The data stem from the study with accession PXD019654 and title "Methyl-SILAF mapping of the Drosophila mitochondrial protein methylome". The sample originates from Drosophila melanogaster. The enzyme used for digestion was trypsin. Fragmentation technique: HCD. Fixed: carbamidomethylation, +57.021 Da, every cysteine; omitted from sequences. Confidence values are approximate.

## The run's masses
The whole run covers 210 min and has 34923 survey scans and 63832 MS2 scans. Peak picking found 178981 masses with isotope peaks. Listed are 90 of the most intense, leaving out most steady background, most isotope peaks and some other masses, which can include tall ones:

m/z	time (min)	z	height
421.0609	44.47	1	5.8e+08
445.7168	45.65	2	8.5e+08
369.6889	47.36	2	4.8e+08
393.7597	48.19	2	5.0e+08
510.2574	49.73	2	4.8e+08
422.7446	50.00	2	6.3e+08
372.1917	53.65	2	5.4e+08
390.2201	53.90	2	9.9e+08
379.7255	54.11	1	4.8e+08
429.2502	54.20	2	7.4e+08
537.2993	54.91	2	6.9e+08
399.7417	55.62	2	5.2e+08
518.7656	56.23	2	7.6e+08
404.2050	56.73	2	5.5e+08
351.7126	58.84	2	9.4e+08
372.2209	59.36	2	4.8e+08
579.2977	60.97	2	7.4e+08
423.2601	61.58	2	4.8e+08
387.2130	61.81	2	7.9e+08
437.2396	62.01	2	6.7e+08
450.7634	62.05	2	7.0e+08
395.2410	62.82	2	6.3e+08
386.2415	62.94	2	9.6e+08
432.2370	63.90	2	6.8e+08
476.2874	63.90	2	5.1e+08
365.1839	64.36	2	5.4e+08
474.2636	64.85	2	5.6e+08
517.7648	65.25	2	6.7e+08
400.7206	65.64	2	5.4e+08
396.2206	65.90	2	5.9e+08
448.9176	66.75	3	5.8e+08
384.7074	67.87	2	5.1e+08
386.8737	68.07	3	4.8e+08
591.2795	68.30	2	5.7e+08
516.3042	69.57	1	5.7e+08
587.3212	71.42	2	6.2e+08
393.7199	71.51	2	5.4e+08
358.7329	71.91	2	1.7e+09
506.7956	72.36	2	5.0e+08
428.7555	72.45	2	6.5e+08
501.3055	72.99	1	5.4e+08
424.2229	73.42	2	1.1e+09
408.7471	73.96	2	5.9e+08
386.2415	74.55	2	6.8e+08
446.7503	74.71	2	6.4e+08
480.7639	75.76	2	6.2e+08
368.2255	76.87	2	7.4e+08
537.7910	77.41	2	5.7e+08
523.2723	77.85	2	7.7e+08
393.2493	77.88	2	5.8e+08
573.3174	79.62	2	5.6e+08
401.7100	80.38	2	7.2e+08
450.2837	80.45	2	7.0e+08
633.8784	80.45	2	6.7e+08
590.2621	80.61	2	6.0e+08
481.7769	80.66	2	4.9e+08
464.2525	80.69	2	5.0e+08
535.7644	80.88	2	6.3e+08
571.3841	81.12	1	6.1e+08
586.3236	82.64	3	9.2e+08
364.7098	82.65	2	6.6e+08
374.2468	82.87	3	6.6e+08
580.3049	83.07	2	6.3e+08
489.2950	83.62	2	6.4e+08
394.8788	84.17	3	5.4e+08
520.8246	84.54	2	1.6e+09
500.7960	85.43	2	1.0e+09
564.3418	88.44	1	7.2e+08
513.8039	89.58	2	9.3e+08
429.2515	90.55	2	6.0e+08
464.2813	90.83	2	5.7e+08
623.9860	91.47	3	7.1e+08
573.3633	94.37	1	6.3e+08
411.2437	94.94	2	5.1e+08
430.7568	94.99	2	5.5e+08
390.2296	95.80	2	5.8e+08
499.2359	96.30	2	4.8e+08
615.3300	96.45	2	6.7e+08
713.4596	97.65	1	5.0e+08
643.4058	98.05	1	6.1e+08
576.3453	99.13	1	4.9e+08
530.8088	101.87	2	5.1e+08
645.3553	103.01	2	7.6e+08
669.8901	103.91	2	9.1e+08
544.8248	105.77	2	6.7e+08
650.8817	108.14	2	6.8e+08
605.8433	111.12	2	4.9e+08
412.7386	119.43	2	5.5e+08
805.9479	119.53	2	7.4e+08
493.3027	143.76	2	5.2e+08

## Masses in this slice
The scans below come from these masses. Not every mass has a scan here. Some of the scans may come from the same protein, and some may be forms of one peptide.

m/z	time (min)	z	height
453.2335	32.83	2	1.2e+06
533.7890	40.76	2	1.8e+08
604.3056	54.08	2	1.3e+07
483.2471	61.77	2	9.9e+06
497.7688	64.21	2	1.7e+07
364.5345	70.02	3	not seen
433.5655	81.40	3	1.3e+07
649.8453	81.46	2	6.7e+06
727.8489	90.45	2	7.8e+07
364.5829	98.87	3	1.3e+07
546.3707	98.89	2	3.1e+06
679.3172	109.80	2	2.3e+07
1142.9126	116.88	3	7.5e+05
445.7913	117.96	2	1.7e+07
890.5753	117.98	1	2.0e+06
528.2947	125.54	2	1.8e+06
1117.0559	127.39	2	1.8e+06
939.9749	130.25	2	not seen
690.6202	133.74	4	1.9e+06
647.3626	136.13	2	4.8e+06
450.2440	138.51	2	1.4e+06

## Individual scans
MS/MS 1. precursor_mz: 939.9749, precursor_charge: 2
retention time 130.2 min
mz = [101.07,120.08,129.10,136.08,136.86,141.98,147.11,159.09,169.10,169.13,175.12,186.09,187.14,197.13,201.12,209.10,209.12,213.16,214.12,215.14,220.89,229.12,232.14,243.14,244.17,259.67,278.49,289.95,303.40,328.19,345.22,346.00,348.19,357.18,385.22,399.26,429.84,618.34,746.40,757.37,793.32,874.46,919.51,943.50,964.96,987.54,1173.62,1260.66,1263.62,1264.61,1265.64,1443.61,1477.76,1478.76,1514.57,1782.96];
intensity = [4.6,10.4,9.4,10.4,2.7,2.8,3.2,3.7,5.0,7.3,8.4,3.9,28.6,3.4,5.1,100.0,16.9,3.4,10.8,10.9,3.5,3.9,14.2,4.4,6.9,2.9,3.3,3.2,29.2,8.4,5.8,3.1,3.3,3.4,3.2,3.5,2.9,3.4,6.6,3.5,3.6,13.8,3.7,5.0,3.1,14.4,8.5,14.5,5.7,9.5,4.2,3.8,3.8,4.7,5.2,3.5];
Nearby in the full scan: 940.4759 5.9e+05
Fragment annotation: 175.12 is y1 +R, 232.14 is y2 +G, 345.22 is y3 +I, 618.34 is y5 +CL, 746.40 is y6 +Q, 874.46 is y7 +Q, 987.54 is y8 +L, 1173.62 is y9 +W, 1260.66 is y10 +S, 214.12 is b2 +VN, 101.07 is imm(Q), 136.08 is imm(Y), 159.09 is imm(W)
Leading candidate: VNANGYSWLQQCLIGR
Conf.: 0.99
Source protein: GH17623p (CG3364, Q7K332)

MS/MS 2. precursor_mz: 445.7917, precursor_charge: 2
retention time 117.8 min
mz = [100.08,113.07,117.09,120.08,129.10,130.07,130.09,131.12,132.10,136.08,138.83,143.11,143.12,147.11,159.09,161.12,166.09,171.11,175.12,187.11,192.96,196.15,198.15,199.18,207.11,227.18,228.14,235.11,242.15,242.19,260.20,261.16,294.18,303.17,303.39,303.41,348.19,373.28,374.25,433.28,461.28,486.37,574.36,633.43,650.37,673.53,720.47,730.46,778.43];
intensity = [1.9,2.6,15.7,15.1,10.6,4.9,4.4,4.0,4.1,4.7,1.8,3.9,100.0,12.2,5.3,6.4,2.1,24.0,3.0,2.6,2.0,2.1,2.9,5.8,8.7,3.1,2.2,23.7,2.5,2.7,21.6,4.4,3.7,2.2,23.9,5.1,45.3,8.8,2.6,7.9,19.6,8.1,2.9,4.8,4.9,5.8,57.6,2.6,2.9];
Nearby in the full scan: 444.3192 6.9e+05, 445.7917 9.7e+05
Fragment annotation: 147.11 is y1 +K, 260.20 is y2 +L, 373.28 is y3 +I, 486.37 is y4 +L, 633.43 is y5 +F, 720.47 is y6 +S, 171.11 is b2 +AV, 129.10 is y1-H2O, 130.09 is y1-NH3, 242.19 is y2-H2O, 143.12 is a2, 187.11 is int VS, 199.18 is int LI-CO, 207.11 is int SF-CO, 227.18 is int LI, 235.11 is int SF, 261.16 is int FL, 348.19 is int SFL, 374.25 is int FLI, 461.28 is int SFLI, 120.08 is imm(F)
Leading candidate: AVSFLILK
Conf.: 0.99
Source protein: MICOS complex subunit MIC10 (Mic10b, Q8SY69)

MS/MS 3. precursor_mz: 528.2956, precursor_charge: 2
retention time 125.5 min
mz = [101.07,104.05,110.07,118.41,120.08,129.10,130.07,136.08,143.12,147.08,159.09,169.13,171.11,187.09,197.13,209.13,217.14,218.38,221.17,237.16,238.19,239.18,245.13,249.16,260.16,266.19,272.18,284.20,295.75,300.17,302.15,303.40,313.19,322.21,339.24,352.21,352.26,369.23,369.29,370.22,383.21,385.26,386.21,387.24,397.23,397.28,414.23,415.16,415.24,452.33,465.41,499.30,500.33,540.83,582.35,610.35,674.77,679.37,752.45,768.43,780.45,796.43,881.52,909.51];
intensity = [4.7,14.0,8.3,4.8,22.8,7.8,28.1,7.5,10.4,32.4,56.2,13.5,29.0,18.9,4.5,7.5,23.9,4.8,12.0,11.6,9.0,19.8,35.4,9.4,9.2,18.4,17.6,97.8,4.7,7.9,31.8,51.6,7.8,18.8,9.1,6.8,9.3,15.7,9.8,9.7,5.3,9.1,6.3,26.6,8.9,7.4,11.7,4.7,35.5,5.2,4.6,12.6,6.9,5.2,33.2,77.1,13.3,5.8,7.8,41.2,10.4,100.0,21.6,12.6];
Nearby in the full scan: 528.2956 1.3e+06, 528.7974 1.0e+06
Fragment annotation: 147.08 is y2 +GA, 260.16 is y3 +L, 414.23 is b3 +RAW, 610.35 is b5 +PV, 796.43 is b6 +W, 909.51 is b7 +L, 582.35 is a5, 768.43 is a6, 881.52 is a7, 383.21 is int WPV, 159.09 is imm(W)
Leading candidate: RAWPVWLGA
Conf.: 0.95
Source protein: MICOS complex subunit MIC10 (Mic10b, Q8SY69)

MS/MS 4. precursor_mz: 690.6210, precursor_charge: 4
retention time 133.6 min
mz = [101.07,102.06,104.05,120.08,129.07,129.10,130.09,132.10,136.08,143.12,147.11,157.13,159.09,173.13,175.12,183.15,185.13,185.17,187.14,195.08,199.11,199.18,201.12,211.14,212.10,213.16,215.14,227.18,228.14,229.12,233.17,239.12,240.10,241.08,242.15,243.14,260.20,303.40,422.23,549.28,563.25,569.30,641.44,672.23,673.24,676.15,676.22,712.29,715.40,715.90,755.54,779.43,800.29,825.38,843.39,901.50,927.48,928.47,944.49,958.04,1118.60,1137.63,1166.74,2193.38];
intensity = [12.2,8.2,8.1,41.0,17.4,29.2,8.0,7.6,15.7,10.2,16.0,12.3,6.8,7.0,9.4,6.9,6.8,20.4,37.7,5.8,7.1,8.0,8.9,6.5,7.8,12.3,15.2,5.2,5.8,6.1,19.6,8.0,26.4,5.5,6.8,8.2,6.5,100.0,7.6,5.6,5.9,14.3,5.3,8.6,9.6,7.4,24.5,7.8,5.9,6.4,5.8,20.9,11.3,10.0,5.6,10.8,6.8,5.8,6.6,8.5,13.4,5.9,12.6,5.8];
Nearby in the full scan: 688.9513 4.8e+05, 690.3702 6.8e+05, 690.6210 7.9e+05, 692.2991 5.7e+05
Fragment annotation: 147.11 is y1 +K, 422.23 is y4 +TSS, 569.30 is y5 +F, 779.43 is y7 +PI, 901.50 is y15^2, 958.04 is y16^2 +L, 843.39 is b7, 129.10 is y1-H2O, 130.09 is y1-NH3, 239.12 is b2-H2O, 240.10 is b2-NH3, 712.29 is b6-H2O, 825.38 is b7-H2O, 101.07 is a1, 102.06 is imm(E), 104.05 is imm(M), 120.08 is imm(F)
Leading candidate: QQEQDTLLMIQHRPLFPIFTSSK isolated at M+2
Conf.: 0.90
Source protein: GH17623p (CG3364, Q7K332)

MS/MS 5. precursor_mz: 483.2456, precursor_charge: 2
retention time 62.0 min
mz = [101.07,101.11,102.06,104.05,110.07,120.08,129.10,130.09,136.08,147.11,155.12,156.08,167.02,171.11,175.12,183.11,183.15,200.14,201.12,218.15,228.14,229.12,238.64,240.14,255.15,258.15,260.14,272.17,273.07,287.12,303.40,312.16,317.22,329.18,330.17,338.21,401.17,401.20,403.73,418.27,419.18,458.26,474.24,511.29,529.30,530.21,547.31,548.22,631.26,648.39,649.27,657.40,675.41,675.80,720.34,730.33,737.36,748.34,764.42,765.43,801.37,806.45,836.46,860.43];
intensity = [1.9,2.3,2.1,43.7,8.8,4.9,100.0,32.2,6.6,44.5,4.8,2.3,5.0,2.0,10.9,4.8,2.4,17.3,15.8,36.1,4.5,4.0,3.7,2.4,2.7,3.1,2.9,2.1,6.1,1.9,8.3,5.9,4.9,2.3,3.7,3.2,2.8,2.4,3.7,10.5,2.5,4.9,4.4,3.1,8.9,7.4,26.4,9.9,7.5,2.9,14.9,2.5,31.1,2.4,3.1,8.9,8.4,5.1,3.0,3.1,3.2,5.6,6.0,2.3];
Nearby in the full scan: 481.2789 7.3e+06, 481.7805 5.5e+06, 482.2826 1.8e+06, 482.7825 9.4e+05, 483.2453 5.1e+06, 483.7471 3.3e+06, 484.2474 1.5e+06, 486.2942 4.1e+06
Fragment annotation: no ion series assigned
Leading candidate: unassigned

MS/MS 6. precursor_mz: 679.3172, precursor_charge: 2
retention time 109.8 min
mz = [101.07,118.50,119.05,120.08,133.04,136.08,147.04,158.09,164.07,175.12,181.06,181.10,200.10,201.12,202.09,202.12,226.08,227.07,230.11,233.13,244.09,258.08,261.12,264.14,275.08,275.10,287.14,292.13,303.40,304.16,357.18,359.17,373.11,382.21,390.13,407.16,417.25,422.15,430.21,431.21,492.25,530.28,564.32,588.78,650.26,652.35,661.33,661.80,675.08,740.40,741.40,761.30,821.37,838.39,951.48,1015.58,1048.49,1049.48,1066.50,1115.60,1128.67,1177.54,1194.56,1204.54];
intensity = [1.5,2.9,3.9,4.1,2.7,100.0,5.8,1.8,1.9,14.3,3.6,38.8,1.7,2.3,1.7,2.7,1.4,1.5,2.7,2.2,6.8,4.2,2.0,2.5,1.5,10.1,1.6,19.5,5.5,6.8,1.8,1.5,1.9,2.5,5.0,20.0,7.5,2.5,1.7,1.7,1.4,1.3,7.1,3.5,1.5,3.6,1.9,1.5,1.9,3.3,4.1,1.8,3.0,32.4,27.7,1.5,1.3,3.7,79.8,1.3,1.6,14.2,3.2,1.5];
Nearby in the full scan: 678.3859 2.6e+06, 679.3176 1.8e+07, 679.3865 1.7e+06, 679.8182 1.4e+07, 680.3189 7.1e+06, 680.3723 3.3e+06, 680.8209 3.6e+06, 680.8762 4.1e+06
Fragment annotation: 175.12 is y1 +R, 304.16 is y2 +E, 417.25 is y3 +L, 564.32 is y4 +F, 838.39 is y6 +CN, 951.48 is y7 +L, 1066.50 is y8 +D, 1194.56 is y9 +Q, 292.13 is b2 +YQ, 407.16 is b3 +D, 158.09 is y1-NH3, 287.14 is y2-NH3, 661.33 is y5-NH3, 821.37 is y6-NH3, 1048.49 is y8-H2O, 1049.48 is y8-NH3, 1177.54 is y9-NH3, 588.78 is y9-H2O^2, 275.10 is b2-NH3, 390.13 is b3-NH3, 264.14 is a2, 244.09 is int QD, 275.08 is int CN, 357.18 is int QDL, 422.15 is int CNF, 101.07 is imm(Q), 120.08 is imm(F), 133.04 is imm(C(cam)), 136.08 is imm(Y)
Leading candidate: YQDLCNFLER
Conf.: 0.99
Source protein: GH17623p (CG3364, Q7K332)

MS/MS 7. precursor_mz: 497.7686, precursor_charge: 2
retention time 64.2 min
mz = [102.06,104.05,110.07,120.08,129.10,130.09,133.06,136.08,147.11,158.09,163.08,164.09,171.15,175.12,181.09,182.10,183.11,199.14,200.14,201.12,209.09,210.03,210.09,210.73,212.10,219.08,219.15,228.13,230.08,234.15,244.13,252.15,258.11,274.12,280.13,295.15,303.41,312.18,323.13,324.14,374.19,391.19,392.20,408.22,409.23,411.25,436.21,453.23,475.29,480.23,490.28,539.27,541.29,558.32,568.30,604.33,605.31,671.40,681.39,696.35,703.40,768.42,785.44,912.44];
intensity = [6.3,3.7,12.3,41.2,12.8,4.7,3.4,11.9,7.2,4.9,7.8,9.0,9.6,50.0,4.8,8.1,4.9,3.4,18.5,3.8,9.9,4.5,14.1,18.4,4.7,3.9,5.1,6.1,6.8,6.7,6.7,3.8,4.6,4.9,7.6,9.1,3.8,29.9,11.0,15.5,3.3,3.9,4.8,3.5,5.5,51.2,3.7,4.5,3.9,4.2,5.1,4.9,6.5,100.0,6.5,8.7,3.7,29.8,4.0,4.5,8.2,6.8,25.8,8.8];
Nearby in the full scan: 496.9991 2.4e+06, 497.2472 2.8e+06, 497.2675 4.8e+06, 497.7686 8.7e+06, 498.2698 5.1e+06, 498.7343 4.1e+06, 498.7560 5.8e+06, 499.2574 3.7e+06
Fragment annotation: 147.11 is y1 +K, 475.29 is y4 +TVQ, 604.33 is y5 +E, 703.40 is y6 +V, 129.10 is y1-H2O, 130.09 is y1-NH3, 274.12 is b3-H2O, 102.06 is imm(E), 120.08 is imm(F)
Leading candidate: GSFVETVQK
Conf.: 0.75
Also possible: anything else (0.25)
Source protein: Malate dehydrogenase (Mdh1, Q8MQS7), if the peptide is right

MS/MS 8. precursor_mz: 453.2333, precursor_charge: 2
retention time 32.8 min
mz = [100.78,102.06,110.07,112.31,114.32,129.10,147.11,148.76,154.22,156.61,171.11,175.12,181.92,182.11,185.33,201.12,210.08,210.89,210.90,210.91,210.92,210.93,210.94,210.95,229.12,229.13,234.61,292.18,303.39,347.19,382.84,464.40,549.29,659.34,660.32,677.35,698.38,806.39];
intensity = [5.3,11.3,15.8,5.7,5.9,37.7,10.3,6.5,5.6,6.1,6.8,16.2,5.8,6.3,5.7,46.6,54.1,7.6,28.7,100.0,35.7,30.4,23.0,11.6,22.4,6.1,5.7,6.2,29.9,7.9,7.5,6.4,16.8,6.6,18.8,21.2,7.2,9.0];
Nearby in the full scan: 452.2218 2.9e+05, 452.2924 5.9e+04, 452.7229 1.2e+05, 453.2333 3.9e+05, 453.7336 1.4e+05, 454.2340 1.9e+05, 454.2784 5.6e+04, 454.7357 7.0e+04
Fragment annotation: 147.11 is y1 +K, 347.19 is y3 +AE, 549.29 is y5 +TT, 677.35 is y6 +Q, 806.39 is y7 +E, 229.12 is b2 +VE, 129.10 is y1-H2O, 659.34 is y6-H2O, 660.32 is y6-NH3, 201.12 is a2, 102.06 is imm(E)
Leading candidate: VEQTTAEK
Conf.: 0.99
Source protein: GH17623p (CG3364, Q7K332)

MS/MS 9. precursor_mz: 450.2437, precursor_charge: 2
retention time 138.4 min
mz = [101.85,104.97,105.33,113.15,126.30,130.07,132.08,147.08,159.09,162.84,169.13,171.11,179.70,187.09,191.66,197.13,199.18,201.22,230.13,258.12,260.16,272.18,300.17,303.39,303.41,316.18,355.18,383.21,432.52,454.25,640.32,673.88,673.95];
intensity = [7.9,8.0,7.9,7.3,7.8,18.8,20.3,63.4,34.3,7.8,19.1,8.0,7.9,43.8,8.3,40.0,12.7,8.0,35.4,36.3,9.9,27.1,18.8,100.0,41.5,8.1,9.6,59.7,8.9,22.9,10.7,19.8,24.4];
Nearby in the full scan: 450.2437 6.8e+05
Compared with scan 3, this peptide measures about 156.10 Da lighter. Shared peaks include that scan's y2 and y3. Shifted by that mass: that scan's b3 to 258.12 (b2 here), b5 to 454.25 (b4 here), b6 to 640.32 (b5 here).
Fragment annotation: 147.08 is y2 +GA, 260.16 is y3 +L, 258.12 is b2 +AW, 355.18 is b3 +P, 454.25 is b4 +V, 640.32 is b5 +W, 230.13 is a2, 383.21 is int WPV, 159.09 is imm(W)
Leading candidate: AWPVWLGA
Conf.: 0.98
Source protein: MICOS complex subunit MIC10 (Mic10b, Q8SY69)

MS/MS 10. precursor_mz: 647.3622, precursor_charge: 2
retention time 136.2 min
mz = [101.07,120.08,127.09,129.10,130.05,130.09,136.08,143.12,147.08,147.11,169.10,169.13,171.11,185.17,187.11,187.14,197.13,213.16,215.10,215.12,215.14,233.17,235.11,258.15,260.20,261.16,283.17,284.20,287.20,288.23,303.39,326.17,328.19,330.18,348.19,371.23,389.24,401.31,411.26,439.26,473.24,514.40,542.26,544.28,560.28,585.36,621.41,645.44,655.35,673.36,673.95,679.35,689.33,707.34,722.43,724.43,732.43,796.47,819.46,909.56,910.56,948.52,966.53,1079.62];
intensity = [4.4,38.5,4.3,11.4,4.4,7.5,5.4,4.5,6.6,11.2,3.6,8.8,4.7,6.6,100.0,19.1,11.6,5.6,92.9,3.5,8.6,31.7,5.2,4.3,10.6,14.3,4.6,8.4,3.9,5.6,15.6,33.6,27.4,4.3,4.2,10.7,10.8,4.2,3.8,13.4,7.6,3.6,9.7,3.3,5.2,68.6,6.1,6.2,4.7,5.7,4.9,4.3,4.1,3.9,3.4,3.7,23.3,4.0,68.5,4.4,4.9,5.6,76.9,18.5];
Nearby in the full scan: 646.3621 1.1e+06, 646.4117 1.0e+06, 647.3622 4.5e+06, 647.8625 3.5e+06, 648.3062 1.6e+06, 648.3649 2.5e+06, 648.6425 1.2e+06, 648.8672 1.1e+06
Fragment annotation: 147.11 is y1 +K, 260.20 is y2 +I, 389.24 is y3 +E, 585.36 is y5 +PV, 732.43 is y6 +F, 819.46 is y7 +S, 966.53 is y8 +F, 1079.62 is y9 +I, 215.10 is b2 +DV, 328.19 is b3 +I, 129.10 is y1-H2O, 130.09 is y1-NH3, 371.23 is y3-H2O, 948.52 is y8-H2O, 544.28 is b5-H2O, 187.11 is a2, 169.13 is int PV-CO, 185.17 is int VI-CO, 197.13 is int PV, 213.16 is int VI, 233.17 is int IF-CO, 235.11 is int FS, 261.16 is int IF, 326.17 is int PVE, 330.18 is int IFS-H2O, 348.19 is int IFS, 439.26 is int PVEI, 473.24 is int FPVE, 120.08 is imm(F)
Leading candidate: DVIFSFPVEIK
Conf.: 0.99
Source protein: Malate dehydrogenase (Mdh1, Q8MQS7)

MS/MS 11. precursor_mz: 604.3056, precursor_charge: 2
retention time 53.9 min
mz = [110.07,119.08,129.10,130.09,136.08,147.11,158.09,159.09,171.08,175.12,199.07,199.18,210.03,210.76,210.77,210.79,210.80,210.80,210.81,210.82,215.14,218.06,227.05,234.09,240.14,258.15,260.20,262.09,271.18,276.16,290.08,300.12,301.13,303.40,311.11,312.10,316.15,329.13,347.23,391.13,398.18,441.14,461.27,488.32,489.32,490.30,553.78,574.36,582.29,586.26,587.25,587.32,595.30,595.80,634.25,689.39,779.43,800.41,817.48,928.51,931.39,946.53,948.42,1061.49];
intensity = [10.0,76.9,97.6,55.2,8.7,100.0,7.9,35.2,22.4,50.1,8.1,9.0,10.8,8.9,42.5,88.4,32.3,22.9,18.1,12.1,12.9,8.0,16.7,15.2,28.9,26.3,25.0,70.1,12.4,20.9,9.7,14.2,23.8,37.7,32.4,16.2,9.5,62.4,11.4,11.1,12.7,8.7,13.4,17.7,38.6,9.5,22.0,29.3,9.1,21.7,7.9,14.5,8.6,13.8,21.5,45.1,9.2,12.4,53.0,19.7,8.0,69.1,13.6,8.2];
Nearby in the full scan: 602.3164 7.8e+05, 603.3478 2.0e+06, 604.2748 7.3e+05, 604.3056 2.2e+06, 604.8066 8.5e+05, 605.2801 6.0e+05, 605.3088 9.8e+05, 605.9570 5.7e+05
Fragment annotation: 147.11 is y1 +K, 260.20 is y2 +L, 347.23 is y3 +S, 461.27 is y4 +N, 574.36 is y5 +L, 689.39 is y6 +D, 817.48 is y7 +K, 946.53 is y8 +E, 553.78 is y9^2 +C, 262.09 is b2 +TC, 391.13 is b3 +E, 634.25 is b5 +KD, 948.42 is b8 +LNS, 1061.49 is b9 +L, 129.10 is y1-H2O, 130.09 is y1-NH3, 928.51 is y8-H2O, 931.39 is b8-NH3, 234.09 is a2, 595.30 is p-H2O^2, 595.80 is p-NH3^2
Leading candidate: TCEKDLNSLK
Conf.: 0.99
Source protein: MICOS complex subunit MIC10 (Mic10b, Q8SY69)

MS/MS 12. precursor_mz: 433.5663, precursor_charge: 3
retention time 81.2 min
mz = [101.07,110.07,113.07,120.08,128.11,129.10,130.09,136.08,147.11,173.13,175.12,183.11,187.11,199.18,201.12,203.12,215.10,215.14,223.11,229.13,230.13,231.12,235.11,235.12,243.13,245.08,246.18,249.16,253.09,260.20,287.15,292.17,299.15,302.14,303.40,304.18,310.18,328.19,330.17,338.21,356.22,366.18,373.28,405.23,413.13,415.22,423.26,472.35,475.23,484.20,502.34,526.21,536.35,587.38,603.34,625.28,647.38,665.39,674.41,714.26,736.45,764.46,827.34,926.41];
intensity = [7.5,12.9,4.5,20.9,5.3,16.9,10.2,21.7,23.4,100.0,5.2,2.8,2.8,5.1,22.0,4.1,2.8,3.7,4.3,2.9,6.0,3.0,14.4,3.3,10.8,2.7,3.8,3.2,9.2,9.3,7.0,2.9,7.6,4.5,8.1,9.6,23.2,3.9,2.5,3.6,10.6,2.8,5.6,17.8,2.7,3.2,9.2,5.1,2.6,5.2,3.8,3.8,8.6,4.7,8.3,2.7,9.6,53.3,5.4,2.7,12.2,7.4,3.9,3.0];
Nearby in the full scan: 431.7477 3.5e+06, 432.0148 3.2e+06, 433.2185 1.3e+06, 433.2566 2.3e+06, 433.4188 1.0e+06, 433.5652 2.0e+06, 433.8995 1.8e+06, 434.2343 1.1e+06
Fragment annotation: 147.11 is y1 +K, 260.20 is y2 +I, 373.28 is y3 +L, 472.35 is y4 +V, 587.38 is y5 +D, 674.41 is y6 +S, 366.18 is b3 +LDH, 526.21 is b4 +C, 625.28 is b5 +V, 827.34 is b7 +SD, 926.41 is b8 +V, 129.10 is y1-H2O, 130.09 is y1-NH3, 201.12 is a2, 110.07 is imm(H)
Leading candidate: LDHCVSDVLIK
Conf.: 0.99
Source protein: MICOS complex subunit MIC10 (Mic10b, Q8SY69)
Likely interfering peptide: TVELLYK (2+, m/z 433.26): 310.18 is y2, 330.17 is b3, 423.26 is y3, 536.35 is y4, 665.39 is y5, 764.46 is y6

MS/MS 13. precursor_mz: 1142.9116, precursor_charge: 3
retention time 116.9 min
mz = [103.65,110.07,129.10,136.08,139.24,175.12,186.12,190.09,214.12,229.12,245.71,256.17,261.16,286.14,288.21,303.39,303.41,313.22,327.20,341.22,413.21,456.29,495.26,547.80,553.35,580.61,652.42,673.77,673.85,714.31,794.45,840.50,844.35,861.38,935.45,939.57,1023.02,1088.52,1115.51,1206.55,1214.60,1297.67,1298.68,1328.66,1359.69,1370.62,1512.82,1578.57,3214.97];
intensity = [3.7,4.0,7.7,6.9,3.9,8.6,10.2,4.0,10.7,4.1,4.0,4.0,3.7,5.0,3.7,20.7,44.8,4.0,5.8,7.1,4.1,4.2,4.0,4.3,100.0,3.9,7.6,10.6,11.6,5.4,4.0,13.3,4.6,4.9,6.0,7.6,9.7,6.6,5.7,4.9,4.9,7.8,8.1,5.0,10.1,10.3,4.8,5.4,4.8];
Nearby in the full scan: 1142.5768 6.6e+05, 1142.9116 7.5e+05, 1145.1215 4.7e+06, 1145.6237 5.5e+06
Fragment annotation: no ion series assigned
Leading candidate: no peptide assigned

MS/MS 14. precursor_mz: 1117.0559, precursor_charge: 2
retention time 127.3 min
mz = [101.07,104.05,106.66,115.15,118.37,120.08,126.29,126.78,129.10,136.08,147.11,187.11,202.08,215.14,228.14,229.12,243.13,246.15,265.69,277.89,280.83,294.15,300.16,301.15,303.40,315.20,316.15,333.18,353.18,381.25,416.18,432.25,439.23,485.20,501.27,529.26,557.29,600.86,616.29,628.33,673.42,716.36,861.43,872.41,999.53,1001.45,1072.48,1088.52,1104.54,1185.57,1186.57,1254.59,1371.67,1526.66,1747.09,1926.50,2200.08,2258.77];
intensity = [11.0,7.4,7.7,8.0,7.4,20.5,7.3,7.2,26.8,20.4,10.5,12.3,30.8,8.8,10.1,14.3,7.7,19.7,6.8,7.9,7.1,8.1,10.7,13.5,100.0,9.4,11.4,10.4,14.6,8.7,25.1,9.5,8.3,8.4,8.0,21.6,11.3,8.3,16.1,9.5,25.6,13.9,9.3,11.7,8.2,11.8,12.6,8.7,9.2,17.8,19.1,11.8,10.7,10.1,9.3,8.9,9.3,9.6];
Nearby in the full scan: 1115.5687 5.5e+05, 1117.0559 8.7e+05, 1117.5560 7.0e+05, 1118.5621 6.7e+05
Fragment annotation: 246.15 is y2 +NL, 333.18 is y3 +S, 432.25 is y4 +V, 861.43 is y8, 243.13 is b2 +EL, 872.41 is b7, 1001.45 is b8 +E, 1072.48 is b9 +A, 1185.57 is b10 +L, 1371.67 is b12 +SV, 228.14 is y2-H2O, 229.12 is y2-NH3, 316.15 is y3-NH3, 529.26 is y5-NH3, 616.29 is y6-NH3, 353.18 is b3-H2O, 1254.59 is b11-H2O, 215.14 is a2, 301.15 is int SNV, 416.18 is int DSNV, 101.07 is imm(Q), 1186.57 is b10 M+1
Leading candidate: ELQEEKDEALSVLDSNVSNL isolated at M+1
Conf.: 0.90
Source protein: Malate dehydrogenase (Mdh1, Q8MQS7)

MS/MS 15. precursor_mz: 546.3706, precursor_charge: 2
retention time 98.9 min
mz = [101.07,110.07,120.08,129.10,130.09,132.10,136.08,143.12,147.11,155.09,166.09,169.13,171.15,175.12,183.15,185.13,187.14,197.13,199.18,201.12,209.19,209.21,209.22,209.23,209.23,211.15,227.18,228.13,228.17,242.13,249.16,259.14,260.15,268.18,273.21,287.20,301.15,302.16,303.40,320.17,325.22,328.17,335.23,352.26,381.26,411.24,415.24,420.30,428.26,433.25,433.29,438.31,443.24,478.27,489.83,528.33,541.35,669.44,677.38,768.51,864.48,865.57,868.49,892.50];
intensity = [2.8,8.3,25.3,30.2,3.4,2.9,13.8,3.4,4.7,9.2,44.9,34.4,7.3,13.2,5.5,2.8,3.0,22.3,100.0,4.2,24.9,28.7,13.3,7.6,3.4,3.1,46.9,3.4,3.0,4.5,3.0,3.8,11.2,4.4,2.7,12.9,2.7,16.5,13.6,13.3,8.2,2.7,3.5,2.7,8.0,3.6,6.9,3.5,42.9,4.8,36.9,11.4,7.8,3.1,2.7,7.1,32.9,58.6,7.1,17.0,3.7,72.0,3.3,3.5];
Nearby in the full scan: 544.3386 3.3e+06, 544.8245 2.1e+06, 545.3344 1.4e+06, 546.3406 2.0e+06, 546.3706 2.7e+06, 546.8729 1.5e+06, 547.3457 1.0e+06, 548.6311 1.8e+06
Fragment annotation: 175.12 is y1 +R, 428.26 is y4 +PGV, 541.35 is y5 +L, 669.44 is y6 +K, 335.23 is y6^2, 768.51 is y7 +V, 865.57 is y8 +P, 433.29 is y8^2, 489.83 is y9^2 +L, 227.18 is b2 +LL, 411.24 is y4-NH3, 199.18 is a2, 169.13 is int PV-CO, 183.15 is int LP-CO, 197.13 is int PV, 211.15 is int LP, 228.17 is int VK, 325.22 is int PVK, 438.31 is int LPVK
Leading candidate: LLPVKLPGVR
Conf.: 0.99
Source protein: GH17623p (CG3364, Q7K332)

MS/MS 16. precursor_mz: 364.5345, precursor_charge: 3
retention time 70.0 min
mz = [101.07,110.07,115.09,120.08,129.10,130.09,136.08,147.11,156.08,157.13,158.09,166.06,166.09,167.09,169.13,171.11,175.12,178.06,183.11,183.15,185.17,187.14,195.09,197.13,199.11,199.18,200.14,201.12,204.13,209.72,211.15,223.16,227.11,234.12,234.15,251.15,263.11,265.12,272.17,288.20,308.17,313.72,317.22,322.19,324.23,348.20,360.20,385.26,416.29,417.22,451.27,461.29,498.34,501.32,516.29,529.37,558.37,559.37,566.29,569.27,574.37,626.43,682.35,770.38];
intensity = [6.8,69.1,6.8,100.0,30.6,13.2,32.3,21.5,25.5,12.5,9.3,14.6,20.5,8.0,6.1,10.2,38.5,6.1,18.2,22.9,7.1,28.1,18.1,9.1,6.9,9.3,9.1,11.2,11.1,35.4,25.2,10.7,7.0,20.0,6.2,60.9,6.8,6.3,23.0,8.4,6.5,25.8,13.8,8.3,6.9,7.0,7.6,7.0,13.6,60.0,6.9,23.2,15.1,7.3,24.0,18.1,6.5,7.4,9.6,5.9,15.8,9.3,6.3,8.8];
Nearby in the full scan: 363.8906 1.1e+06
Fragment annotation: no ion series assigned
Leading candidate: none found
Several fragments fit a peptide of similar m/z: LHPLIVGNAR (3+, m/z 363.89): 175.12 is y1, 251.15 is b2, 348.20 is b3, 360.20 is y3, 417.22 is y4, 461.29 is b4, 516.29 is y5, 574.37 is b5

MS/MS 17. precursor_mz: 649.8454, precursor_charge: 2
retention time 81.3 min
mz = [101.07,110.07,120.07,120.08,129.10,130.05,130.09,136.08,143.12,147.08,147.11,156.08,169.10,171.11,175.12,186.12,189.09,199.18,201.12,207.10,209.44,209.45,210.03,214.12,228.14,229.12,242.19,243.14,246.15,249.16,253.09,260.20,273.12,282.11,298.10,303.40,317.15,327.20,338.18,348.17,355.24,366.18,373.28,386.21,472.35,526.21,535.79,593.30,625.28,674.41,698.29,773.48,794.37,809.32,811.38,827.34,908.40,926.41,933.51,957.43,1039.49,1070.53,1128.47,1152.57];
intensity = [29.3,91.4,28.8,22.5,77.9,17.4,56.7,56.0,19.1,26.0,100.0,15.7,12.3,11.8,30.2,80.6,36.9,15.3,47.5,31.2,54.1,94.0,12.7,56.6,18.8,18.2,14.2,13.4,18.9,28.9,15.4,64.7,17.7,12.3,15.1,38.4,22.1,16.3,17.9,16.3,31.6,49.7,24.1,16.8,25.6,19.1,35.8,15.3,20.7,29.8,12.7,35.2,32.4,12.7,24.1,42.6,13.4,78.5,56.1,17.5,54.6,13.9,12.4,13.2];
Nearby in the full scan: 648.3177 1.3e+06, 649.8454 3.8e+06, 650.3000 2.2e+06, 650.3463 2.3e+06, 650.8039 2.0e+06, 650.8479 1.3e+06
The same neutral mass as scan 12, in a different charge state and at about the same time. Recurring here: scan 12's b5, b7, b8, y1, y2, y3, y4 and y6.
Fragment annotation: 147.11 is y1 +K, 260.20 is y2 +I, 373.28 is y3 +L, 472.35 is y4 +V, 674.41 is y6 +SD, 773.48 is y7 +V, 933.51 is y8 +C, 535.79 is y9^2 +H, 593.30 is y10^2 +D, 229.12 is b2 +LD, 366.18 is b3 +H, 526.21 is b4 +C, 625.28 is b5 +V, 827.34 is b7 +SD, 926.41 is b8 +V, 1039.49 is b9 +L, 1152.57 is b10 +I, 129.10 is y1-H2O, 130.09 is y1-NH3, 242.19 is y2-H2O, 348.17 is b3-H2O, 809.32 is b7-H2O, 908.40 is b8-H2O, 201.12 is a2, 338.18 is a3, 253.09 is int DH, 298.10 is int HC, 110.07 is imm(H)
Leading candidate: LDHCVSDVLIK
Conf.: 0.99
Source protein: MICOS complex subunit MIC10 (Mic10b, Q8SY69)

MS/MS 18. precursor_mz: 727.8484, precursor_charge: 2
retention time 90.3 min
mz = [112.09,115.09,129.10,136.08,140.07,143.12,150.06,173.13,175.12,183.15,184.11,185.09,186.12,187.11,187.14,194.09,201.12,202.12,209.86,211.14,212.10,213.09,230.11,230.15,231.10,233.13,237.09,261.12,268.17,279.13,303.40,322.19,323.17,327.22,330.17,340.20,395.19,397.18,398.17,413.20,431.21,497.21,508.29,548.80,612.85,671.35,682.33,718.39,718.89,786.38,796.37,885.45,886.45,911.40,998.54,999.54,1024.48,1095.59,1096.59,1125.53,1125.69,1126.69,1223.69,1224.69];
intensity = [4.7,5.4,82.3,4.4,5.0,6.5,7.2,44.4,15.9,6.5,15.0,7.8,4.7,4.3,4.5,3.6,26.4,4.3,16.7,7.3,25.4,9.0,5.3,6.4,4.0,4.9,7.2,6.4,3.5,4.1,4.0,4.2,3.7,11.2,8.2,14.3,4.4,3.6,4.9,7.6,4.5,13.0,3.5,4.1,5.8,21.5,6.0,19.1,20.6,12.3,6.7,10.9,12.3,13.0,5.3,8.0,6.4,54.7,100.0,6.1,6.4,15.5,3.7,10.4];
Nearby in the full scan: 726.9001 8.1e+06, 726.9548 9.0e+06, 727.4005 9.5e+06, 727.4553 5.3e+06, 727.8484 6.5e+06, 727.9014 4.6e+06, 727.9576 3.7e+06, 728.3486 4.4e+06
Fragment annotation: no ion series assigned
Leading candidate: unassigned

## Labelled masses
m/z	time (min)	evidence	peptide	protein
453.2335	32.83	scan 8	VEQTTAEK	GH17623p (Q7K332)
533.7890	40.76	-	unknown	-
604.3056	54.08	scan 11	TCEKDLNSLK	Mic10b
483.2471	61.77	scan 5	unknown	-
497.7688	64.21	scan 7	GSFVETVQK (uncertain)	Mdh1, if the peptide is right
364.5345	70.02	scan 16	unknown	-
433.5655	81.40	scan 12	LDHCVSDVLIK	Mic10b
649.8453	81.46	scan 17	LDHCVSDVLIK	Mic10b
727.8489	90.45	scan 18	unknown	-
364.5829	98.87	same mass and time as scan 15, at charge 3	LLPVKLPGVR	GH17623p (Q7K332)
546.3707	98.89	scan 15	LLPVKLPGVR	GH17623p (Q7K332)
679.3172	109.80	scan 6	YQDLCNFLER	GH17623p (Q7K332)
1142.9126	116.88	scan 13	unknown	-
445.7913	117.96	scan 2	AVSFLILK	Mic10b
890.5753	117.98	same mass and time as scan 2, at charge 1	AVSFLILK	Mic10b
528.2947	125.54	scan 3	RAWPVWLGA	Mic10b
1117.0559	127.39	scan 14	ELQEEKDEALSVLDSNVSNL isolated at M+1	Mdh1
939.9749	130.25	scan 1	VNANGYSWLQQCLIGR	GH17623p (Q7K332)
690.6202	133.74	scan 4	QQEQDTLLMIQHRPLFPIFTSSK isolated at M+2	GH17623p (Q7K332)
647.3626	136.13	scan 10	DVIFSFPVEIK	Mdh1
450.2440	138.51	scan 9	AWPVWLGA	Mic10b

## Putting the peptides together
- Scans 1, 4, 6, 8 and 15: 5 peptides of GH17623p (CG3364, Q7K332). These scans cover residues 12-21, 80-102, 104-129 and 196-203 of its 239 residues.
- Scans 2, 3, 9, 11, 12 and 17: 5 peptides of MICOS complex subunit MIC10 (Mic10b, Q8SY69). These scans cover residues 16-26, 36-43, 45-53 and 63-72 of its 72 residues.
- Scans 10 and 14: 2 peptides of Malate dehydrogenase (Mdh1, Q8MQS7). These scans cover residues 282-292 and 318-337 of its 337 residues. Scan 7 may belong here too.